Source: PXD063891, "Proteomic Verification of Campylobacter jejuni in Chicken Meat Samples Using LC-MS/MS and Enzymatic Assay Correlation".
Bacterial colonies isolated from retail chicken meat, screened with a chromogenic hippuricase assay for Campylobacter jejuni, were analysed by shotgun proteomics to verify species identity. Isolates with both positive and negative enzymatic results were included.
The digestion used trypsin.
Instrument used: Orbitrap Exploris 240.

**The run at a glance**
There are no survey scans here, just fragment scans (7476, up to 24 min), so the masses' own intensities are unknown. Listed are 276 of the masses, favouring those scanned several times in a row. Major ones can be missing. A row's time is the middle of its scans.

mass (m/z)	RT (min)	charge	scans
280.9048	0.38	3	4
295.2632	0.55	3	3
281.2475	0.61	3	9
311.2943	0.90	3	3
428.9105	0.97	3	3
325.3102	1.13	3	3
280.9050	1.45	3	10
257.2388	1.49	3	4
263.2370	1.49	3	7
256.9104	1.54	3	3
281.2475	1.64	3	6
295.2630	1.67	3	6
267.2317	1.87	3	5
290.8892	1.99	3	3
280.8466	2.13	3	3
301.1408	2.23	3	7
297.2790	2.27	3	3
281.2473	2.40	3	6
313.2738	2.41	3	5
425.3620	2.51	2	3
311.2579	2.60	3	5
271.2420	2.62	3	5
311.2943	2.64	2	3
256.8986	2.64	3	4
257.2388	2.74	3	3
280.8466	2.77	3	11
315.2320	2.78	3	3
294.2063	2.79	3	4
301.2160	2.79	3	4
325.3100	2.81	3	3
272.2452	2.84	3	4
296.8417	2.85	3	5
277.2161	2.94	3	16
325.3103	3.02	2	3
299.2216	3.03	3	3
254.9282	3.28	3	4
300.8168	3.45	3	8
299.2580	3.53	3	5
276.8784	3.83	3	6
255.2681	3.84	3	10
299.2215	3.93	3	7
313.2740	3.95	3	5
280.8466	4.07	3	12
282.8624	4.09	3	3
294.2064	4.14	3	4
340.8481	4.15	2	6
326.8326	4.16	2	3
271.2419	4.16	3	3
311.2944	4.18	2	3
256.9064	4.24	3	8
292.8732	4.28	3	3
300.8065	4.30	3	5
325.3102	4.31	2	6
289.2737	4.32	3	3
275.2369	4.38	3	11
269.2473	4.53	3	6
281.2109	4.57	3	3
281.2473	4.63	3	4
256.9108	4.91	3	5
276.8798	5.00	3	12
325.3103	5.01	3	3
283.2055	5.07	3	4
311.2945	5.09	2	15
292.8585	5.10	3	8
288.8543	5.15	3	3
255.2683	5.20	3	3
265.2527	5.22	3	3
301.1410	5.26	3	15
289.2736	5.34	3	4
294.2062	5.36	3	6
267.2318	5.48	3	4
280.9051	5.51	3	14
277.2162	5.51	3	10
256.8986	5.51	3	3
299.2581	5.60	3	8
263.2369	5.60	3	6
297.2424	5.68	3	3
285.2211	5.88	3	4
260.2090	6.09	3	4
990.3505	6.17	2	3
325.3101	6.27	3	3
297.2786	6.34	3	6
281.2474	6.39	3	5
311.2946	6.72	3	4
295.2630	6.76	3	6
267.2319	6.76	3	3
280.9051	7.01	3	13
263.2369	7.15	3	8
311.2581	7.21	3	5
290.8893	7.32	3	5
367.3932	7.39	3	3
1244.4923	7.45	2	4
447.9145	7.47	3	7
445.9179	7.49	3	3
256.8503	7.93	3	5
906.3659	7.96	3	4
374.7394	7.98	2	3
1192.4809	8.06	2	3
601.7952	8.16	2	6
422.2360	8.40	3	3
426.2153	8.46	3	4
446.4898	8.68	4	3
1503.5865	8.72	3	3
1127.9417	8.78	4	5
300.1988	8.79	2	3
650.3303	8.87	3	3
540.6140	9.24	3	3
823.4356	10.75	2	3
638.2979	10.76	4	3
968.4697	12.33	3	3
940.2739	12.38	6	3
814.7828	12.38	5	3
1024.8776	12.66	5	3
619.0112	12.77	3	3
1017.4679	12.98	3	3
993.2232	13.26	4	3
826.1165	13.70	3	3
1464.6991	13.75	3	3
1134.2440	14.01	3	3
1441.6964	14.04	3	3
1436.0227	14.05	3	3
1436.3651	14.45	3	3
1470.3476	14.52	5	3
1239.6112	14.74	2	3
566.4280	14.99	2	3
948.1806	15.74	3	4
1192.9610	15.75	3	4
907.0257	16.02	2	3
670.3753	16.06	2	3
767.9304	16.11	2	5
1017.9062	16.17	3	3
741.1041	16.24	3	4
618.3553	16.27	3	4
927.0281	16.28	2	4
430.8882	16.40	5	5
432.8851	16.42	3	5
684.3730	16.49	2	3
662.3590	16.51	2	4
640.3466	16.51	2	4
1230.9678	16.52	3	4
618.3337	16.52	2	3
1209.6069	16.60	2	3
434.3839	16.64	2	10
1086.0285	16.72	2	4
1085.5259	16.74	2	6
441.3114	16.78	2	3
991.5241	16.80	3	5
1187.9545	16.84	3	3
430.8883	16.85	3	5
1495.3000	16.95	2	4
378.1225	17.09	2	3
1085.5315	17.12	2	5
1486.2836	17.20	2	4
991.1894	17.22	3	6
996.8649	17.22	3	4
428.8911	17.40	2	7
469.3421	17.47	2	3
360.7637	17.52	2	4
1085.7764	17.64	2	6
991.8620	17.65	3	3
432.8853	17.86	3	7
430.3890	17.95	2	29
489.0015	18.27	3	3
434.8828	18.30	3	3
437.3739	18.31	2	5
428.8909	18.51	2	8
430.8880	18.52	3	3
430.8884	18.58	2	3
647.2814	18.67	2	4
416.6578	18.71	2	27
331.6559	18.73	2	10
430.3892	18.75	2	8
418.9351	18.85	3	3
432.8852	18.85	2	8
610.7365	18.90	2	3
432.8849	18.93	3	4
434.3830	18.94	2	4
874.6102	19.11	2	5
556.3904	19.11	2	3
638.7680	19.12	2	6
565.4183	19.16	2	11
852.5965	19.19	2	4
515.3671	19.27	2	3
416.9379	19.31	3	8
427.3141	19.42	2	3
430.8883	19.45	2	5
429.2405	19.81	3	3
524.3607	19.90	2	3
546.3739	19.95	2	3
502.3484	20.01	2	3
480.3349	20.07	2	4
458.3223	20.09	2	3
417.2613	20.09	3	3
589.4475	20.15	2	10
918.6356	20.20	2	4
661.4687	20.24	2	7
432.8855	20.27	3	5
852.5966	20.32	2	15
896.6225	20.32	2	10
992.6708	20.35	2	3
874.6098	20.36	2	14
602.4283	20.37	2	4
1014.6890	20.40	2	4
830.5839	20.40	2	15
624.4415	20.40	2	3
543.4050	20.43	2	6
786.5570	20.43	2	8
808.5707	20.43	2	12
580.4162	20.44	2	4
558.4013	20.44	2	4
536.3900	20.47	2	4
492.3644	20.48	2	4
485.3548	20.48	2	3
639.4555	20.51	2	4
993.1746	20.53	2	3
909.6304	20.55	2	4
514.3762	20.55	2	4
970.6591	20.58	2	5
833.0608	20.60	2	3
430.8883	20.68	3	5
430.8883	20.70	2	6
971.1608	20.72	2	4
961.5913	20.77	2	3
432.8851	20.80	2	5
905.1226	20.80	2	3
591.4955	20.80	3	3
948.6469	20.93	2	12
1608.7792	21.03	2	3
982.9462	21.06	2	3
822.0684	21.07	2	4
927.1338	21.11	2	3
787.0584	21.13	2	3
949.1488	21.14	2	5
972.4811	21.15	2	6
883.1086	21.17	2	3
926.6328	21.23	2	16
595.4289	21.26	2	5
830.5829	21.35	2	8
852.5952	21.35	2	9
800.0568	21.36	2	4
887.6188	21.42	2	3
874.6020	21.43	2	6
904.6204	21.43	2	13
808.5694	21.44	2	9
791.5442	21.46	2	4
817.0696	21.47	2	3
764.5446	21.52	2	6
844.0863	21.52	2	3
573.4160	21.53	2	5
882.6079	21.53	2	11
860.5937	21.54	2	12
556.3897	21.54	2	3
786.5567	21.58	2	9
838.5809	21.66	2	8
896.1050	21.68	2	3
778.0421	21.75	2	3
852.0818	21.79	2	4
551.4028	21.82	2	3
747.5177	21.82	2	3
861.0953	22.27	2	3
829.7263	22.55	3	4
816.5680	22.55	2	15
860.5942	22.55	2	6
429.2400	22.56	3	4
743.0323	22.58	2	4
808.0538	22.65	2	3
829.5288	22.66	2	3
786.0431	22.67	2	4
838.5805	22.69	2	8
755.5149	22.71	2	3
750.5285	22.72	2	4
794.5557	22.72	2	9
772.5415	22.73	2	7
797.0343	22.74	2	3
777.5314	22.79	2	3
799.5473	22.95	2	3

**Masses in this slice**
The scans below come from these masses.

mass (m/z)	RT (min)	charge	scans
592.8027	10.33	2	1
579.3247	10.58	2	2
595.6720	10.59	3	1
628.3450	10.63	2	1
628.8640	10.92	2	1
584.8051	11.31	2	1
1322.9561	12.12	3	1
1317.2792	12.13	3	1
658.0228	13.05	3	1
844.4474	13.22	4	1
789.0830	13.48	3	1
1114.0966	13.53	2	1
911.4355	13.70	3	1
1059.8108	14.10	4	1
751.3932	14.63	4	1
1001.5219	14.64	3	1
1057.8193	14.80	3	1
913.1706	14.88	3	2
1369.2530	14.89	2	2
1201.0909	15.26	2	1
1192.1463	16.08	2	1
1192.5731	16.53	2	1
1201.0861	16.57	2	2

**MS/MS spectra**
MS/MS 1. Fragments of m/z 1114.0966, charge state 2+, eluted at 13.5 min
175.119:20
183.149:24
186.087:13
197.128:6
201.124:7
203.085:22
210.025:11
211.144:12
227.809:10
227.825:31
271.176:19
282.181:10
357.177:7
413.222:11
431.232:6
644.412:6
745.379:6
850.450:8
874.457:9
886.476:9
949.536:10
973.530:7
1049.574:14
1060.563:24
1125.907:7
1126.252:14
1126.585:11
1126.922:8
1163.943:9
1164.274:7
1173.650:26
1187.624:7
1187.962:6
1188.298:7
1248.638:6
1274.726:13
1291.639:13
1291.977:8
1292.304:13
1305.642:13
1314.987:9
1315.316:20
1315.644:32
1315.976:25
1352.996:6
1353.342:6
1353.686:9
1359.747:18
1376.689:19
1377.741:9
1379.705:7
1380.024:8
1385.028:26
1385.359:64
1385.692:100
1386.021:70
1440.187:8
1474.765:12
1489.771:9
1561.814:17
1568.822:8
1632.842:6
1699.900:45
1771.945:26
Candidates: {"LGVDAPLSDSVLSVDDIAATIR": "90%"}
Fragment ions: 175.119: y1; 271.176: y2-NH3; 644.412: y6; 874.457: y8; 886.476: y17++; 973.530: y9; 1060.563: y10; 1173.650: y11; 1359.747: y13; 1474.765: y14; 1561.814: y15; 1771.945: y17

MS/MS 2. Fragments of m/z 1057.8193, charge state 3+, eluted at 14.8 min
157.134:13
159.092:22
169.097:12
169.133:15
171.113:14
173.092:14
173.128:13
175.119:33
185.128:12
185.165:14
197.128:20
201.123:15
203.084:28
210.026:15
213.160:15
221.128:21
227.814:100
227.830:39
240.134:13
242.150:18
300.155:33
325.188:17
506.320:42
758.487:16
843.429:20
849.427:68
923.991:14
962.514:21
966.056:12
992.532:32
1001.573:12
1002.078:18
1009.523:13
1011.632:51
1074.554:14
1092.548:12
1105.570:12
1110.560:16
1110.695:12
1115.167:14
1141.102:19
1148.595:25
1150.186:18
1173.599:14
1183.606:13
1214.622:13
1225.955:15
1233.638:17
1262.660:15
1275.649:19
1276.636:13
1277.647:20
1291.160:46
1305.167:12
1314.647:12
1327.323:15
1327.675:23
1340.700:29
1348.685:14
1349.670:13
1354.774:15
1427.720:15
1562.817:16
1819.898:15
Candidates: {"NPLFAEMEYTDDPATQAEWLPLMFEGR": "75%", "NPLFAEM[+15.9949]EFTDDPATQAEWLPLMFEGR": "15%"}
Fragment ions, assuming the first: 159.092: immonium W; 175.119: y1; 325.188: b3; 849.427: y7; 962.514: y8; 1148.595: y9; 1277.647: y10; 1348.685: y11

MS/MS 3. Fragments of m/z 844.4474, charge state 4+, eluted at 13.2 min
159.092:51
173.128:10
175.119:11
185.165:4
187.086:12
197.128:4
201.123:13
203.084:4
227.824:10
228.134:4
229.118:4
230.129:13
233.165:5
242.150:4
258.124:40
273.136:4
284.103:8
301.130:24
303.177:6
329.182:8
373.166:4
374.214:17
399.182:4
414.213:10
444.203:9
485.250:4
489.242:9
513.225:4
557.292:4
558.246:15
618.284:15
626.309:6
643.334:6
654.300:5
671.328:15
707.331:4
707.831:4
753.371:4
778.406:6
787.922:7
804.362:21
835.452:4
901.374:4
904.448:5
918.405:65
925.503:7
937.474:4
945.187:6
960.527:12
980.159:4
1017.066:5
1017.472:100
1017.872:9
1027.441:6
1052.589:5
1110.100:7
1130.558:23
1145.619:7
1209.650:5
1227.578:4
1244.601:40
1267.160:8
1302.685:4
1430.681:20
Candidates: {"SLQLDITADGAADAIAEAAGGRVDILVHNAGITR": "90%"}
Fragment ions: 173.128: a2; 175.119: y1; 201.123: b2; 329.182: b3; 557.292: b5; 960.527: y19++; 1017.066: y20++; 1052.589: y21++; 1110.100: y22++; 1145.619: y23++; 1209.650: y25++; 1267.160: y26++; 1302.685: y27++
Probable second peptide in the scan: AWWNIVNWEDAGAR [z=2] - 258.124: b2; 303.177: y3; 374.214: y4; 444.203: b3; 489.242: y5; 558.246: b4; 618.284: y6; 671.328: b5; 804.362: y7; 918.405: y8; 1017.472: y9; 1130.558: y10; 1244.601: y11; 1430.681: y12

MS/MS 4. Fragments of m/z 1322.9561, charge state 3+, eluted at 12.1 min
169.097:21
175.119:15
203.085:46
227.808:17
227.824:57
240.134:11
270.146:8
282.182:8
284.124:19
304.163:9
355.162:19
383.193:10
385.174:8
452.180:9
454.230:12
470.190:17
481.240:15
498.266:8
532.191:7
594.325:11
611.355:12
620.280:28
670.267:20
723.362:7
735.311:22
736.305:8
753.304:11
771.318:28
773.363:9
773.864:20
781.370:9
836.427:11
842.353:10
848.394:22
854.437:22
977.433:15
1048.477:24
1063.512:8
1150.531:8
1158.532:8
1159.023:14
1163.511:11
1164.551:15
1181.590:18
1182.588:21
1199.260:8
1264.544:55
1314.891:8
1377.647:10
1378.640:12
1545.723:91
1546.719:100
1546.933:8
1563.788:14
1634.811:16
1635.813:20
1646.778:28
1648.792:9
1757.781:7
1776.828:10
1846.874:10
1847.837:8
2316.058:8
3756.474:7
Candidates: {"QAIGQIENPETPADVAP[+15.9949]AADDAETPAITDAELDAMNER via the M+1 peak": "80%", "QAIGQIENPETP[+15.9949]ADVAPAADDAETPAITDAELDAMNER via the M+1 peak": "20%"}
Fragment ions, assuming the first: 169.097: int. PA; 175.119: y1; 203.085: int. AM; 270.146: int. TPA; 282.182: int. PAI; 284.124: int. PAD; 304.163: y2; 383.193: int. PADV; 385.174: int. TPAD; 454.230: int. IENP; 470.190: int. ENPE; 481.240: b5-NH3; 498.266: b5; 594.325: b6-NH3; 611.355: b6; 620.280: y5; 723.362: b7-NH3; 735.311: y6; 773.363: y14++; 773.864: y14++ isotope; 836.427: b8-H2O; 848.394: y7; 854.437: b8; 977.433: y8; 1048.477: y9; 1063.512: b10-NH3; 1163.511: y10; 1164.551: b11-NH3; 1181.590: b11; 1182.588: b11 isotope; 1264.544: y11; 1377.647: y12; 1378.640: y12 isotope; 1545.723: y14; 1546.719: b15-NH3; 1563.788: b15; 1634.811: b16; 1635.813: b16 isotope; 1646.778: y15; 1757.781: y16-H2O; 1846.874: y17

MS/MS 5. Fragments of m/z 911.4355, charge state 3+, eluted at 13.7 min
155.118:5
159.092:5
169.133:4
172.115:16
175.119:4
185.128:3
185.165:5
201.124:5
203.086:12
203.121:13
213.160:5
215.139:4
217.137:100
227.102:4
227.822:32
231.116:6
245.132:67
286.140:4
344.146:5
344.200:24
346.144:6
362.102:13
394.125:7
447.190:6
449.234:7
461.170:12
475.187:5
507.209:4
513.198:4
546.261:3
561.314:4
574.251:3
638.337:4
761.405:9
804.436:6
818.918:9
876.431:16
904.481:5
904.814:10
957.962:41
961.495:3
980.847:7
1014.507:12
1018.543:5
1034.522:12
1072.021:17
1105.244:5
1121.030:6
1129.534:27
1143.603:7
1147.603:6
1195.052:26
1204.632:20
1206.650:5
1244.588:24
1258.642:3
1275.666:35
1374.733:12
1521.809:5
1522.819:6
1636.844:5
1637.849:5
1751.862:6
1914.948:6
Candidates: {"MIVMDDIYDDFVAGLTERAQSSQK": "99%"}
Fragment ions: 185.165: int. IV-CO; 203.121: int. VM-CO; 213.160: int. IV; 215.139: int. LT; 217.137: a2; 231.116: int. VM; 245.132: b2; 344.146: int. DDI; 344.200: b3; 346.144: int. VMD; 362.102: int. MDD; 394.125: int. YDD; 449.234: y4; 461.170: int. VMDD; 475.187: int. MDDI; 507.209: int. DDIY; 638.337: y12++; 761.405: y14++; 804.436: y7; 818.918: y15++; 876.431: y16++; 957.962: y17++; 1014.507: y18++; 1034.522: y9; 1072.021: y19++; 1121.030: y20-NH3++; 1129.534: y20++; 1147.603: y10; 1195.052: y21++; 1204.632: y11; 1244.588: y22++; 1258.642: y12-NH3; 1275.666: y12; 1374.733: y13; 1521.809: y14; 1522.819: y14 isotope; 1636.844: y15; 1637.849: y15 isotope; 1751.862: y16

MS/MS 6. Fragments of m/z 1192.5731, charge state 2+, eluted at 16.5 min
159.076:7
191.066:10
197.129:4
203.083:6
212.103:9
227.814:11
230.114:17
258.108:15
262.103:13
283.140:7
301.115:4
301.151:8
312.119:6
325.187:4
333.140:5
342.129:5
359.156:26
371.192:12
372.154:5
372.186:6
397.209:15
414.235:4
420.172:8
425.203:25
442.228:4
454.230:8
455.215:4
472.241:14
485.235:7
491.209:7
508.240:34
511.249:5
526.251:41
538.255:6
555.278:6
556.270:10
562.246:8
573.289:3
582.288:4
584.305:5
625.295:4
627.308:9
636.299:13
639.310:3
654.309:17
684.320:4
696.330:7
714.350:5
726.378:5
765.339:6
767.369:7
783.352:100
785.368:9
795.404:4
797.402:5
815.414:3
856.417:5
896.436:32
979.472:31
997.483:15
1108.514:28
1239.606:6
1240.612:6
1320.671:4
Candidates: {"[-17.0265]-QAEITQELTEIVGGADALAASAAGD": "99%"}
Fragment ions: 159.076: int. AS; 191.066: y2; 212.103: int. TQ-H2O; 230.114: int. TQ; 258.108: int. QE; 262.103: y3; 301.115: int. GGAD; 301.151: int. AASA; 312.119: b3; 333.140: y4; 359.156: int. TQE; 371.192: int. QEL; 397.209: a4; 420.172: y5; 425.203: b4; 472.241: int. EITQ; 491.209: y6; 508.240: b5-H2O; 526.251: b5; 562.246: y7; 636.299: b6-H2O; 654.309: b6; 765.339: b7-H2O; 783.352: b7; 896.436: b8; 979.472: b9-H2O; 997.483: b9; 1108.514: b10-H2O; 1239.606: b11; 1240.612: y15-H2O; 1320.671: b12-H2O

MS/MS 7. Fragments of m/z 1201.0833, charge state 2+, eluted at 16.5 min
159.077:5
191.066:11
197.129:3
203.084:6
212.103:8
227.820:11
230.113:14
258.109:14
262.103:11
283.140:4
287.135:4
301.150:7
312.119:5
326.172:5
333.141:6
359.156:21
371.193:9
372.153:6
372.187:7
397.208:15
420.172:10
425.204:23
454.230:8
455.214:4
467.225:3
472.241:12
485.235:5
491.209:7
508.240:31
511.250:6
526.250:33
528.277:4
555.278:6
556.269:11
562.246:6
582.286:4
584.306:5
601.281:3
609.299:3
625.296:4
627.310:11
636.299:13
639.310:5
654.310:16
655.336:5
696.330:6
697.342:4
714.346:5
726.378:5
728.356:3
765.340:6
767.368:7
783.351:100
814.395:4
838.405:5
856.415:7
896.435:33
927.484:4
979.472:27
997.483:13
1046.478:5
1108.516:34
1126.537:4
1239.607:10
Against scan 6, this peptide measures about 17.02 Da heavier. The peaks in common include scan 6's y2, y3, y4, y5, y6 and y7.
Candidates: {"QAEITQELTEIVGGADALAASAAGD": "90%"}
Fragment ions: 159.077: int. AS; 191.066: y2; 212.103: int. TQ-H2O; 230.113: int. TQ; 258.109: int. QE; 262.103: y3; 287.135: int. SAAG; 301.150: a3; 312.119: b3-NH3; 333.141: y4; 359.156: int. TQE; 371.193: int. QEL; 420.172: y5; 425.204: b4-NH3; 472.241: int. EITQ; 491.209: y6; 526.250: b5-NH3; 562.246: y7; 654.310: b6-NH3; 728.356: y9-H2O; 783.351: b7-NH3; 896.435: b8-NH3; 997.483: b9-NH3; 1046.478: y13; 1239.607: b11-NH3

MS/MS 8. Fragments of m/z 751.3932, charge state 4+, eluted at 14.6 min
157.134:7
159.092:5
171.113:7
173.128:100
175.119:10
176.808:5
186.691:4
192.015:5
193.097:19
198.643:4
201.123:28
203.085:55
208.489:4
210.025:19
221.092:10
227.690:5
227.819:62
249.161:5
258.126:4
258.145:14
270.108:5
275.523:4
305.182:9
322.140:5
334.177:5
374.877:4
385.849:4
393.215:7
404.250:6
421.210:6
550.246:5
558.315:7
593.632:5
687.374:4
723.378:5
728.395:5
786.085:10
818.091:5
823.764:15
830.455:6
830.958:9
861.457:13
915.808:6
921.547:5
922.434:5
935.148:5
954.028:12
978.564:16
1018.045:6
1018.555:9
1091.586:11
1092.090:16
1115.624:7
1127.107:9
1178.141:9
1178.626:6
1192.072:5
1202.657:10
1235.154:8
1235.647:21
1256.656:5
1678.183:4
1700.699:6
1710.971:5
Candidates: {"SLGYIDTAFEFVKETVSHGGSILFVGTK": "99%"}
Fragment ions: 171.113: int. LG; 173.128: a2; 193.097: int. GY-CO; 201.123: b2; 221.092: int. GY; 258.145: b3; 305.182: y3; 334.177: int. LGY; 393.215: a4; 404.250: y4; 421.210: b4; 558.315: y11++; 818.091: b23+++; 823.764: y23+++; 830.455: y16++; 830.958: y16++ isotope; 861.457: y24+++; 915.808: y25+++; 921.547: y9; 978.564: y10; 1018.045: y19++; 1018.555: y19++ isotope; 1091.586: y20++; 1092.090: y20++ isotope; 1115.624: y11; 1127.107: y21++; 1202.657: y12; 1235.154: y23++; 1235.647: y23++ isotope

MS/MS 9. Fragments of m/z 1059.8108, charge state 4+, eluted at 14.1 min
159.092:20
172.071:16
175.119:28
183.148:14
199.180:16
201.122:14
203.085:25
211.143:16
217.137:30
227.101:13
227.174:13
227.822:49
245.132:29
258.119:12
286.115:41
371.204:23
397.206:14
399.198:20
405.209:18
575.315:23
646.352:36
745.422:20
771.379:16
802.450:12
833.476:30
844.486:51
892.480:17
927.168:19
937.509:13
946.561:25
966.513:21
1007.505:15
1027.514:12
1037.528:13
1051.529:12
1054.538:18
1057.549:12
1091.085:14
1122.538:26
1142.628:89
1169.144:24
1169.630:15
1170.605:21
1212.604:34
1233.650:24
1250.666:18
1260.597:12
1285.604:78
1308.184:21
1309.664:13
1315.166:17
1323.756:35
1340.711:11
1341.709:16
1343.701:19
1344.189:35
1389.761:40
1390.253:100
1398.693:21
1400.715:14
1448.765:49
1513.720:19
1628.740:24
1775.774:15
Candidates: no reliable match
Part of the spectrum fits: M[+15.9949]IVMDDIYDDFVAGITER [z=2] - 175.119: y1; 405.209: y3; 575.315: y5; 646.352: y6; 745.422: y7; 1122.538: y10; 1285.604: y11; 1398.693: y12; 1513.720: y13; 1628.740: y14

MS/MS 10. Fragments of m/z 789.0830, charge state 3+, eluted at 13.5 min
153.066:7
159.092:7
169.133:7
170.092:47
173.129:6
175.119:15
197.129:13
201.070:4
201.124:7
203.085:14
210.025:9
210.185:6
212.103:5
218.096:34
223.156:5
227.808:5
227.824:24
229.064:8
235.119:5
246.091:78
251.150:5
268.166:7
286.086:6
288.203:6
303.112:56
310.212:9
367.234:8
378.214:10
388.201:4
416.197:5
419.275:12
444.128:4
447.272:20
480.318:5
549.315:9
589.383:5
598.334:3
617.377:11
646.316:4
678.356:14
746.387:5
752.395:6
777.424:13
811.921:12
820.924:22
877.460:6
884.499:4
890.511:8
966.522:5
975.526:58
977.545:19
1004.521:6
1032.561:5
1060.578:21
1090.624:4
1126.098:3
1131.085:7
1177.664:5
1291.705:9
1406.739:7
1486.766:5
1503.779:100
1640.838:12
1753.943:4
Candidates: {"NMGLPVIHPDNSLSLVENFLR": "99%"}
Fragment ions: 169.133: int. PV-CO; 173.129: int. SL-CO; 175.119: y1; 197.129: int. PV; 201.124: int. SL; 218.096: a2; 223.156: int. IH-CO; 229.064: b2-NH3; 235.119: int. HP; 246.091: b2; 251.150: int. IH; 268.166: int. GLP; 286.086: b3-NH3; 288.203: y2; 303.112: b3; 310.212: int. LPV; 367.234: int. GLPV; 388.201: a4; 416.197: b4; 447.272: int. PVIH; 549.315: y4; 678.356: y5; 752.395: y13++; 777.424: y6; 811.921: y14-H2O++; 820.924: y14++; 877.460: y15++; 890.511: y7; 966.522: y17-H2O++; 975.526: y17++; 977.545: y8; 1060.578: y19++; 1090.624: y9; 1126.098: y20++; 1177.664: y10; 1291.705: y11; 1406.739: y12; 1486.766: y13-NH3; 1503.779: y13; 1640.838: y14

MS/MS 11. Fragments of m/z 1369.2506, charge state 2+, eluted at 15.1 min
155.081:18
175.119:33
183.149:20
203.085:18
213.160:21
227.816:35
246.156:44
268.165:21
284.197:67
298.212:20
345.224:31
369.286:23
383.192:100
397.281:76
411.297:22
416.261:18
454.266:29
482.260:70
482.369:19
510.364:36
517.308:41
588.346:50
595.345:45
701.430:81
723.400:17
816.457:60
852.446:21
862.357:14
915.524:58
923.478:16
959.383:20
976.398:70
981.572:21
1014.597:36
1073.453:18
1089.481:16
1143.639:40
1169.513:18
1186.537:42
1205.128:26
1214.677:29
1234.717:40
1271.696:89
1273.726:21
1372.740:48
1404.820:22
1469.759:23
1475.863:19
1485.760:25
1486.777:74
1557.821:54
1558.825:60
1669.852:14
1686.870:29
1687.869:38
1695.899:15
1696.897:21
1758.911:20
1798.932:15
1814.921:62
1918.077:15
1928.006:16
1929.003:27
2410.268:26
Candidates: {"AFGQGIFVAEEIAGLGPVPIIESGIPR": "60%", "GPKGELSVTIAEPITVSLEDGVVTVAR": "10%"}
Fragment ions, assuming the first: 175.119: y1; 981.572: y9; 1234.717: y12; 1404.820: y14; 1475.863: y15; 1918.077: y19

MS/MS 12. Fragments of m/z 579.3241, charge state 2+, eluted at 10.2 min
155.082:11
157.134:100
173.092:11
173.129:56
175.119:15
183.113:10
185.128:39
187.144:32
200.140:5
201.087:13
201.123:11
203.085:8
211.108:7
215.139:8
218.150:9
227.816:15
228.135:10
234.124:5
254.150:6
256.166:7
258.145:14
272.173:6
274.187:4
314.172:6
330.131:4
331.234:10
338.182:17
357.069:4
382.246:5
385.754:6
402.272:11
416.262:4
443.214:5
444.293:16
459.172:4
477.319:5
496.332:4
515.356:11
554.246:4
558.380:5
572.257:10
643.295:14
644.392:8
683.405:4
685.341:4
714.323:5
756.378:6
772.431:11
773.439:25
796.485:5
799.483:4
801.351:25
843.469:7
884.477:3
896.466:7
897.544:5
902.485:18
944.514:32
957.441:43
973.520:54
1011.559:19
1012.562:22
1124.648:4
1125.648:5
Candidates: {"AIAEEELALAK": "99%"}
Fragment ions: 157.134: a2; 185.128: b2; 200.140: y2-H2O; 201.123: y2-NH3; 218.150: y2; 256.166: b3; 314.172: int. IAE; 330.131: int. AEE; 331.234: y3; 402.272: y4; 443.214: int. IAEE; 459.172: int. AEEE; 515.356: y5; 643.295: b6; 644.392: y6; 756.378: b7; 773.439: y7; 884.477: y8-H2O; 902.485: y8; 973.520: y9

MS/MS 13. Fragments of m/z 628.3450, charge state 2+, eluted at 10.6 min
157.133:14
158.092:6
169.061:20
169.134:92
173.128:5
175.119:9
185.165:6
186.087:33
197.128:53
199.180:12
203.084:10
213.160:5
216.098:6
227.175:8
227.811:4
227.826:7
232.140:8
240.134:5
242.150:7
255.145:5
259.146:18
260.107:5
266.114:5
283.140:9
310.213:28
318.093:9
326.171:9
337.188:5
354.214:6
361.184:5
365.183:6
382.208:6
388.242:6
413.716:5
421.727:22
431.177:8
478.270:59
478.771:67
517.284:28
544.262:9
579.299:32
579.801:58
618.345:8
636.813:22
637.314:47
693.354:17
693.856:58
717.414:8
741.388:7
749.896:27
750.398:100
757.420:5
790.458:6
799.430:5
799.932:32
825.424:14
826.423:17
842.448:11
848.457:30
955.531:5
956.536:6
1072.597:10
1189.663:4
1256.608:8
Candidates: {"MQLLQPEIQR": "45%"}
Fragment ions: 158.092: y1-NH3; 175.119: y1; 260.107: b2
Probable second peptide in the scan: ANPVLIDSDLPIDERGR [z=3] - 186.087: b2; 232.140: y2; 283.140: b3; 382.208: b4; 388.242: y3; 517.284: y4; 842.448: y7; 955.531: y8

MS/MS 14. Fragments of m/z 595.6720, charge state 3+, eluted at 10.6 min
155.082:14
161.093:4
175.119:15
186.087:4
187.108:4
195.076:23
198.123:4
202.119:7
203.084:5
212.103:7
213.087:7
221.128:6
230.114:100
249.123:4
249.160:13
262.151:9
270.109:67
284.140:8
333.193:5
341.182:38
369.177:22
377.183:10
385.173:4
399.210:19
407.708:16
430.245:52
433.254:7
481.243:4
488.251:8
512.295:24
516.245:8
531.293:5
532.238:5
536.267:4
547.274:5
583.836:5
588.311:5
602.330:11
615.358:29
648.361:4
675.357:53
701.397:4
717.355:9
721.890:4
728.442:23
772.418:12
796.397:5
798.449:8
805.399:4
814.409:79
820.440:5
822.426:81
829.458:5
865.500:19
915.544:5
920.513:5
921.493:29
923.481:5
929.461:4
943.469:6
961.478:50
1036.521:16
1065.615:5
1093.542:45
Candidates: {"KLTFETSLHLGNGIVR": "90%"}
Fragment ions: 175.119: y1; 433.254: y8++; 583.836: y11++; 615.358: y6; 648.361: y12++; 721.890: y13++; 728.442: y7; 772.418: y14++; 820.440: y15-NH3++; 865.500: y8; 920.513: b8; 1065.615: y10
Probable second peptide in the scan: TQFPDATPWK [z=2] - 230.114: b2; 333.193: y2; 377.183: b3; 430.245: y3; 531.293: y4; 602.330: y5; 717.355: y6; 814.409: y7; 961.478: y8

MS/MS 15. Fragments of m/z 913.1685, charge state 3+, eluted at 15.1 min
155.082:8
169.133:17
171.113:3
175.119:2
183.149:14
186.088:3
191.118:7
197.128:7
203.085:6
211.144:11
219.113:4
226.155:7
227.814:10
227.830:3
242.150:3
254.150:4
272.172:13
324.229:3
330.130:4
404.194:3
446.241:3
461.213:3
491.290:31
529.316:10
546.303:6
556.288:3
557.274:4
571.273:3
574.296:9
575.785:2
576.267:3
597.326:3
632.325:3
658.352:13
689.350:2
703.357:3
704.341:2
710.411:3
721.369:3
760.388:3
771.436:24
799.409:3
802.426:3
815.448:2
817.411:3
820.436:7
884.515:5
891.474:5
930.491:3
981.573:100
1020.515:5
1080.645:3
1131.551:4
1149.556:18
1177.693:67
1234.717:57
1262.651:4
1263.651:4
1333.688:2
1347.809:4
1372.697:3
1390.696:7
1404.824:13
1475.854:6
Candidates: {"AFGQGIFVAEEIAGLGPVPIIESGIPR": "99%"}
Fragment ions: 155.082: int. GP; 169.133: int. PV-CO; 171.113: int. GI; 175.119: y1; 183.149: int. PI-CO; 186.088: int. GQ; 191.118: a2; 197.128: int. PV; 211.144: int. PI; 219.113: b2; 242.150: int. IAG; 254.150: int. GPV; 272.172: y2; 324.229: int. PII; 330.130: int. AEE; 404.194: b4; 446.241: int. QGIF; 461.213: b5; 491.290: y9++; 529.316: y5; 546.303: a6; 556.288: b6-H2O; 557.274: b6-NH3; 574.296: b6; 597.326: int. PIIESG; 658.352: y6; 703.357: b7-H2O; 704.341: b7-NH3; 721.369: b7; 771.436: y7; 802.426: b8-H2O; 820.436: b8; 884.515: y8; 891.474: b9; 981.573: y9; 1020.515: b10; 1080.645: y10; 1131.551: b11-H2O; 1149.556: b11; 1177.693: y11; 1234.717: y12; 1262.651: b12; 1263.651: b12 isotope; 1333.688: b13; 1347.809: y13; 1372.697: b14-H2O; 1390.696: b14; 1404.824: y14; 1475.854: y15

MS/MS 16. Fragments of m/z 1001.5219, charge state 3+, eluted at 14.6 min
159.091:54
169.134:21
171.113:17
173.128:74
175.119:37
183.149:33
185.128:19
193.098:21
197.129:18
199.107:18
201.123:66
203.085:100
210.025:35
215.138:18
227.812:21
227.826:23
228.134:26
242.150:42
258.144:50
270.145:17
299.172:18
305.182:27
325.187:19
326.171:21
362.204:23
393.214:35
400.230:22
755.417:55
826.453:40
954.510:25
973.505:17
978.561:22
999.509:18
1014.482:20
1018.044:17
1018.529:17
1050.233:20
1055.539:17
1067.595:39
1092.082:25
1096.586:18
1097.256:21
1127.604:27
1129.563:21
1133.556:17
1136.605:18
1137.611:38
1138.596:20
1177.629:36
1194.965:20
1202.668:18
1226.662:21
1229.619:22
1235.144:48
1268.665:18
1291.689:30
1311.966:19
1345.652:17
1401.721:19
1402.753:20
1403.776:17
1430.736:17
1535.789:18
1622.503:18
The same neutral mass as scan 8, at another charge and at about the same time. Recurring here: scan 8's b2, b3, y3, y10, y19++ and y23++.
Candidates: {"SLGYIDTAFEFVKETVSHGGSILFVGTK": "90%"}
Fragment ions: 173.128: a2; 201.123: b2; 258.144: b3; 305.182: y3; 978.561: y10; 1018.044: y19++; 1177.629: y22++; 1235.144: y23++; 1291.689: y24++; 1401.721: y26++

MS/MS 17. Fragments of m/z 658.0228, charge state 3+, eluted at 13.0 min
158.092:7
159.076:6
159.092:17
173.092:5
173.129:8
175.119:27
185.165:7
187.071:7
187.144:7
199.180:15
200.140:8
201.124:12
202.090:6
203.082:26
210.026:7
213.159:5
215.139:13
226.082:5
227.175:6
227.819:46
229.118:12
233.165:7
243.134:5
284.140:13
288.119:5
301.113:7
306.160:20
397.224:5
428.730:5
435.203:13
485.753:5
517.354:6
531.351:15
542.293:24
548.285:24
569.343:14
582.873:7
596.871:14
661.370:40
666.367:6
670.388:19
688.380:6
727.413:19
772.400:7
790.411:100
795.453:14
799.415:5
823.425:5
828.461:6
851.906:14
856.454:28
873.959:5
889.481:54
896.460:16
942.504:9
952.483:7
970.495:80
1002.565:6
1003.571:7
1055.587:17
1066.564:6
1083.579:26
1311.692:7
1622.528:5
Candidates: {"RLEGLTGENLVELLEMR": "99%"}
Fragment ions: 158.092: y1-NH3; 159.076: int. TG; 175.119: y1; 185.165: int. LV-CO; 187.071: int. EG; 187.144: int. LT-CO; 199.180: int. LL-CO; 201.124: int. VE-CO; 213.159: int. LV; 215.139: int. LT; 227.175: int. LL; 229.118: int. VE; 243.134: int. LE; 288.119: int. TGE; 301.113: int. GEN; 306.160: y2; 428.730: b8++; 435.203: y3; 485.753: b9++; 542.293: b10++; 548.285: y4; 569.343: b5; 661.370: y5; 670.388: b6; 727.413: b7; 772.400: y6-H2O; 790.411: y6; 828.461: a8; 856.454: b8; 889.481: y7; 942.504: a9; 952.483: b9-H2O; 970.495: b9; 1002.565: y8; 1003.571: y8 isotope; 1055.587: a10; 1083.579: b10; 1311.692: b12

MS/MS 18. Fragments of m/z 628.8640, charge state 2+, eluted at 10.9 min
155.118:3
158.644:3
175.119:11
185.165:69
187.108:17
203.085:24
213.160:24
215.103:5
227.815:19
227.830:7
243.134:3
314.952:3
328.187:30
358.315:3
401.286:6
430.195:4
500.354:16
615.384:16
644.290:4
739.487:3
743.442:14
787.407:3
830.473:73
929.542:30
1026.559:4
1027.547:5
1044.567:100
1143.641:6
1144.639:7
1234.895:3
Candidates: {"LVDVSQDVIIR": "99%"}
Fragment ions: 175.119: y1; 185.165: a2; 187.108: int. VS; 213.160: b2; 215.103: int. VD; 328.187: b3; 401.286: y3; 430.195: int. DVSQ; 500.354: y4; 615.384: y5; 743.442: y6; 830.473: y7; 929.542: y8; 1026.559: y9-H2O; 1027.547: y9-NH3; 1044.567: y9; 1143.641: y10; 1144.639: y10 isotope

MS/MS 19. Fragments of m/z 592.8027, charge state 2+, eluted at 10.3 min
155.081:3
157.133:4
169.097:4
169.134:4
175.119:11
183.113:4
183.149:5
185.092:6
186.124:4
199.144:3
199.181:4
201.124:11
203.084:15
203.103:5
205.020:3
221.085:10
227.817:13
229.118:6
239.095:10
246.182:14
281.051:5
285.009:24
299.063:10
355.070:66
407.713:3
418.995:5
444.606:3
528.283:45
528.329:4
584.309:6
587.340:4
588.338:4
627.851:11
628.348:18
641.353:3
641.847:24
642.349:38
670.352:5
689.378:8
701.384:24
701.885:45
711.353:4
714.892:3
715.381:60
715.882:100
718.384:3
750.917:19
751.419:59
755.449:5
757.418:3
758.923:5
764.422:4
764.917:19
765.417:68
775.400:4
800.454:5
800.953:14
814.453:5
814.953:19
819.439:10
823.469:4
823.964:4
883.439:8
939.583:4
Candidates: {"TTVTAIEM[+15.9949]FR": "90%"}
Fragment ions: 175.119: y1; 185.092: b2-H2O; 203.103: b2; 587.340: b6; 711.353: y5; 819.439: y7-CH4SO; 883.439: y7

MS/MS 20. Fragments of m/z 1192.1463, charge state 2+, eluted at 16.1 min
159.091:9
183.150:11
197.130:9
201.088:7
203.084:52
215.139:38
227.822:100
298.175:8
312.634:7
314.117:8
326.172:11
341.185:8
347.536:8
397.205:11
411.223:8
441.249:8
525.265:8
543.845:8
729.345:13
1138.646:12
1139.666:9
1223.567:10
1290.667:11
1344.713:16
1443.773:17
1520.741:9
Candidates: unidentified

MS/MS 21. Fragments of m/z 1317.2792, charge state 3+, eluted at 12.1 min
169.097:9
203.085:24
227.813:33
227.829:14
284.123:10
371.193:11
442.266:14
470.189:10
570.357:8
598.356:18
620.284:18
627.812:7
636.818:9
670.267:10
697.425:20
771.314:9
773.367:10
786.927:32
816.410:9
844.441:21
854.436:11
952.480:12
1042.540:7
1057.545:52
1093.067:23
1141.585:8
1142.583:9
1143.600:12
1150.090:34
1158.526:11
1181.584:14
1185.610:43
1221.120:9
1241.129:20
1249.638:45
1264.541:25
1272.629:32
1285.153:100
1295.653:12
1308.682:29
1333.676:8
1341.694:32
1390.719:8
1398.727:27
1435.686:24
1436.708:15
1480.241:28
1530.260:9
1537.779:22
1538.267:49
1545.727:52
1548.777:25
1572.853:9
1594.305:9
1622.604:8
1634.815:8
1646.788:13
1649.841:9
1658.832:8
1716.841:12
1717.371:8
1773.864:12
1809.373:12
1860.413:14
Candidates: {"QAIGQIENPETPADVAPAADDAETPAITDAELDAMNER": "60%"}
Fragment ions: 620.284: y5; 773.367: y14++; 854.436: b8; 1158.526: y22++; 1181.584: b11; 1264.541: y11; 1545.727: y14; 1634.815: b16; 1646.788: y15

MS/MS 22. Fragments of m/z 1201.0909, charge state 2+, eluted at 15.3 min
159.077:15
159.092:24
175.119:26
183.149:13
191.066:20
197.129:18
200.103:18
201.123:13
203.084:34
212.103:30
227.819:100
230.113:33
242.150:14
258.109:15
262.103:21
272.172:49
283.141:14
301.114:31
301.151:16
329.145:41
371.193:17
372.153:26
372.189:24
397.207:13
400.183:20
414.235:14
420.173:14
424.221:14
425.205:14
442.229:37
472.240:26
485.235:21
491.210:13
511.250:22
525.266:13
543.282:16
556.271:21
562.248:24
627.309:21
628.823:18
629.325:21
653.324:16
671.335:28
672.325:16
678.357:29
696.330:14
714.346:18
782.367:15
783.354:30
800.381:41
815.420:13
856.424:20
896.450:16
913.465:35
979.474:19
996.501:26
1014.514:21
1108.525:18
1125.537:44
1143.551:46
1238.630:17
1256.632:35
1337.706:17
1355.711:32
The same precursor as scan 7. Shared peaks include that scan's y2, y3, y5, y6 and y7.
Candidates: {"QAEITQELTEIVGGADALAASAAGD": "99%"}
Fragment ions: 159.077: int. AS; 191.066: y2; 200.103: b2; 212.103: int. TQ-H2O; 230.113: int. TQ; 258.109: int. QE; 262.103: y3; 301.114: int. GGAD; 301.151: a3; 329.145: b3; 371.193: int. QEL; 414.235: a4; 420.173: y5; 424.221: b4-H2O; 425.205: b4-NH3; 442.229: b4; 472.240: int. EITQ; 491.210: y6; 525.266: b5-H2O; 543.282: b5; 562.248: y7; 653.324: b6-H2O; 671.335: b6; 782.367: b7-H2O; 783.354: b7-NH3; 800.381: b7; 913.465: b8; 996.501: b9-H2O; 1014.514: b9; 1125.537: b10-H2O; 1143.551: b10; 1238.630: b11-H2O; 1256.632: b11; 1337.706: b12-H2O; 1355.711: b12

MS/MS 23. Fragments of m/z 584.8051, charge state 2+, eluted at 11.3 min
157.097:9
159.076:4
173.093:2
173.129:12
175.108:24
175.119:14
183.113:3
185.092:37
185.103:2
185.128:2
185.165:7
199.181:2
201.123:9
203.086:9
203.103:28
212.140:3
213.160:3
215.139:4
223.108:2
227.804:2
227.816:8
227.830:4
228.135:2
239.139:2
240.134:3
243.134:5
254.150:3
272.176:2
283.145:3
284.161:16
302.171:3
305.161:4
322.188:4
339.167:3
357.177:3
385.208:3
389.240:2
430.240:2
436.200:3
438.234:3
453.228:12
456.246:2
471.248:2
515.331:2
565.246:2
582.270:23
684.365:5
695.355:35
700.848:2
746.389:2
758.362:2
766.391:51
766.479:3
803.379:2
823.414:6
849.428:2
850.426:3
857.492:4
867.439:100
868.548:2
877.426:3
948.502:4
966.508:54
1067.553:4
Compared with scan 19, the neutral mass is about 16.00 Da lighter. Shared peaks include that scan's b2 and y1. Shifted by that mass: scan 19's y5 to 695.355, y7 to 867.439.
Candidates: {"TTVTAIEMFR": "99%"}
Fragment ions: 173.093: int. TA; 173.129: int. TV-CO; 175.108: a2; 175.119: y1; 183.113: int. TV-H2O; 185.092: b2-H2O; 185.128: int. AI; 201.123: int. TV; 203.103: b2; 215.139: int. IE-CO; 243.134: int. IE; 284.161: b3-H2O; 302.171: b3; 305.161: y2-NH3; 322.188: y2; 385.208: b4-H2O; 436.200: y3-NH3; 453.228: y3; 456.246: b5-H2O; 565.246: y4-NH3; 582.270: y4; 695.355: y5; 766.391: y6; 849.428: y7-H2O; 867.439: y7; 948.502: y8-H2O; 966.508: y8; 1067.553: y9

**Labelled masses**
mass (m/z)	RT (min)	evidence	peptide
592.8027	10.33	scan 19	TTVTAIEM[+15.9949]FR
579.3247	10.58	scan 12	AIAEEELALAK
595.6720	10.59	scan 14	KLTFETSLHLGNGIVR
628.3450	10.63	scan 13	MQLLQPEIQR (only a guess)
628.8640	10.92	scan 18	LVDVSQDVIIR
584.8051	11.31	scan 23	TTVTAIEMFR
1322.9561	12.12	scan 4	QAIGQIENPETPADVAP[+15.9949]AADDAETPAITDAELDAMNER via the M+1 peak (site uncertain)
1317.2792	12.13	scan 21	QAIGQIENPETPADVAPAADDAETPAITDAELDAMNER (uncertain)
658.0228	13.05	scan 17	RLEGLTGENLVELLEMR
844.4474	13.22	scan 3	SLQLDITADGAADAIAEAAGGRVDILVHNAGITR
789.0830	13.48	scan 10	NMGLPVIHPDNSLSLVENFLR
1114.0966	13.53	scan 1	LGVDAPLSDSVLSVDDIAATIR
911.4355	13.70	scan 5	MIVMDDIYDDFVAGLTERAQSSQK
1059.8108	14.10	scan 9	not assigned
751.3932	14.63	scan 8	SLGYIDTAFEFVKETVSHGGSILFVGTK
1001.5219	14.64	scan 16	SLGYIDTAFEFVKETVSHGGSILFVGTK
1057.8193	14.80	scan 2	NPLFAEMEYTDDPATQAEWLPLMFEGR (uncertain)
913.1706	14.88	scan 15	AFGQGIFVAEEIAGLGPVPIIESGIPR
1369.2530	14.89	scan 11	AFGQGIFVAEEIAGLGPVPIIESGIPR (uncertain)
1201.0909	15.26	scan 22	QAEITQELTEIVGGADALAASAAGD
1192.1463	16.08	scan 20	not assigned
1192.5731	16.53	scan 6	[-17.0265]-QAEITQELTEIVGGADALAASAAGD
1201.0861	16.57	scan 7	QAEITQELTEIVGGADALAASAAGD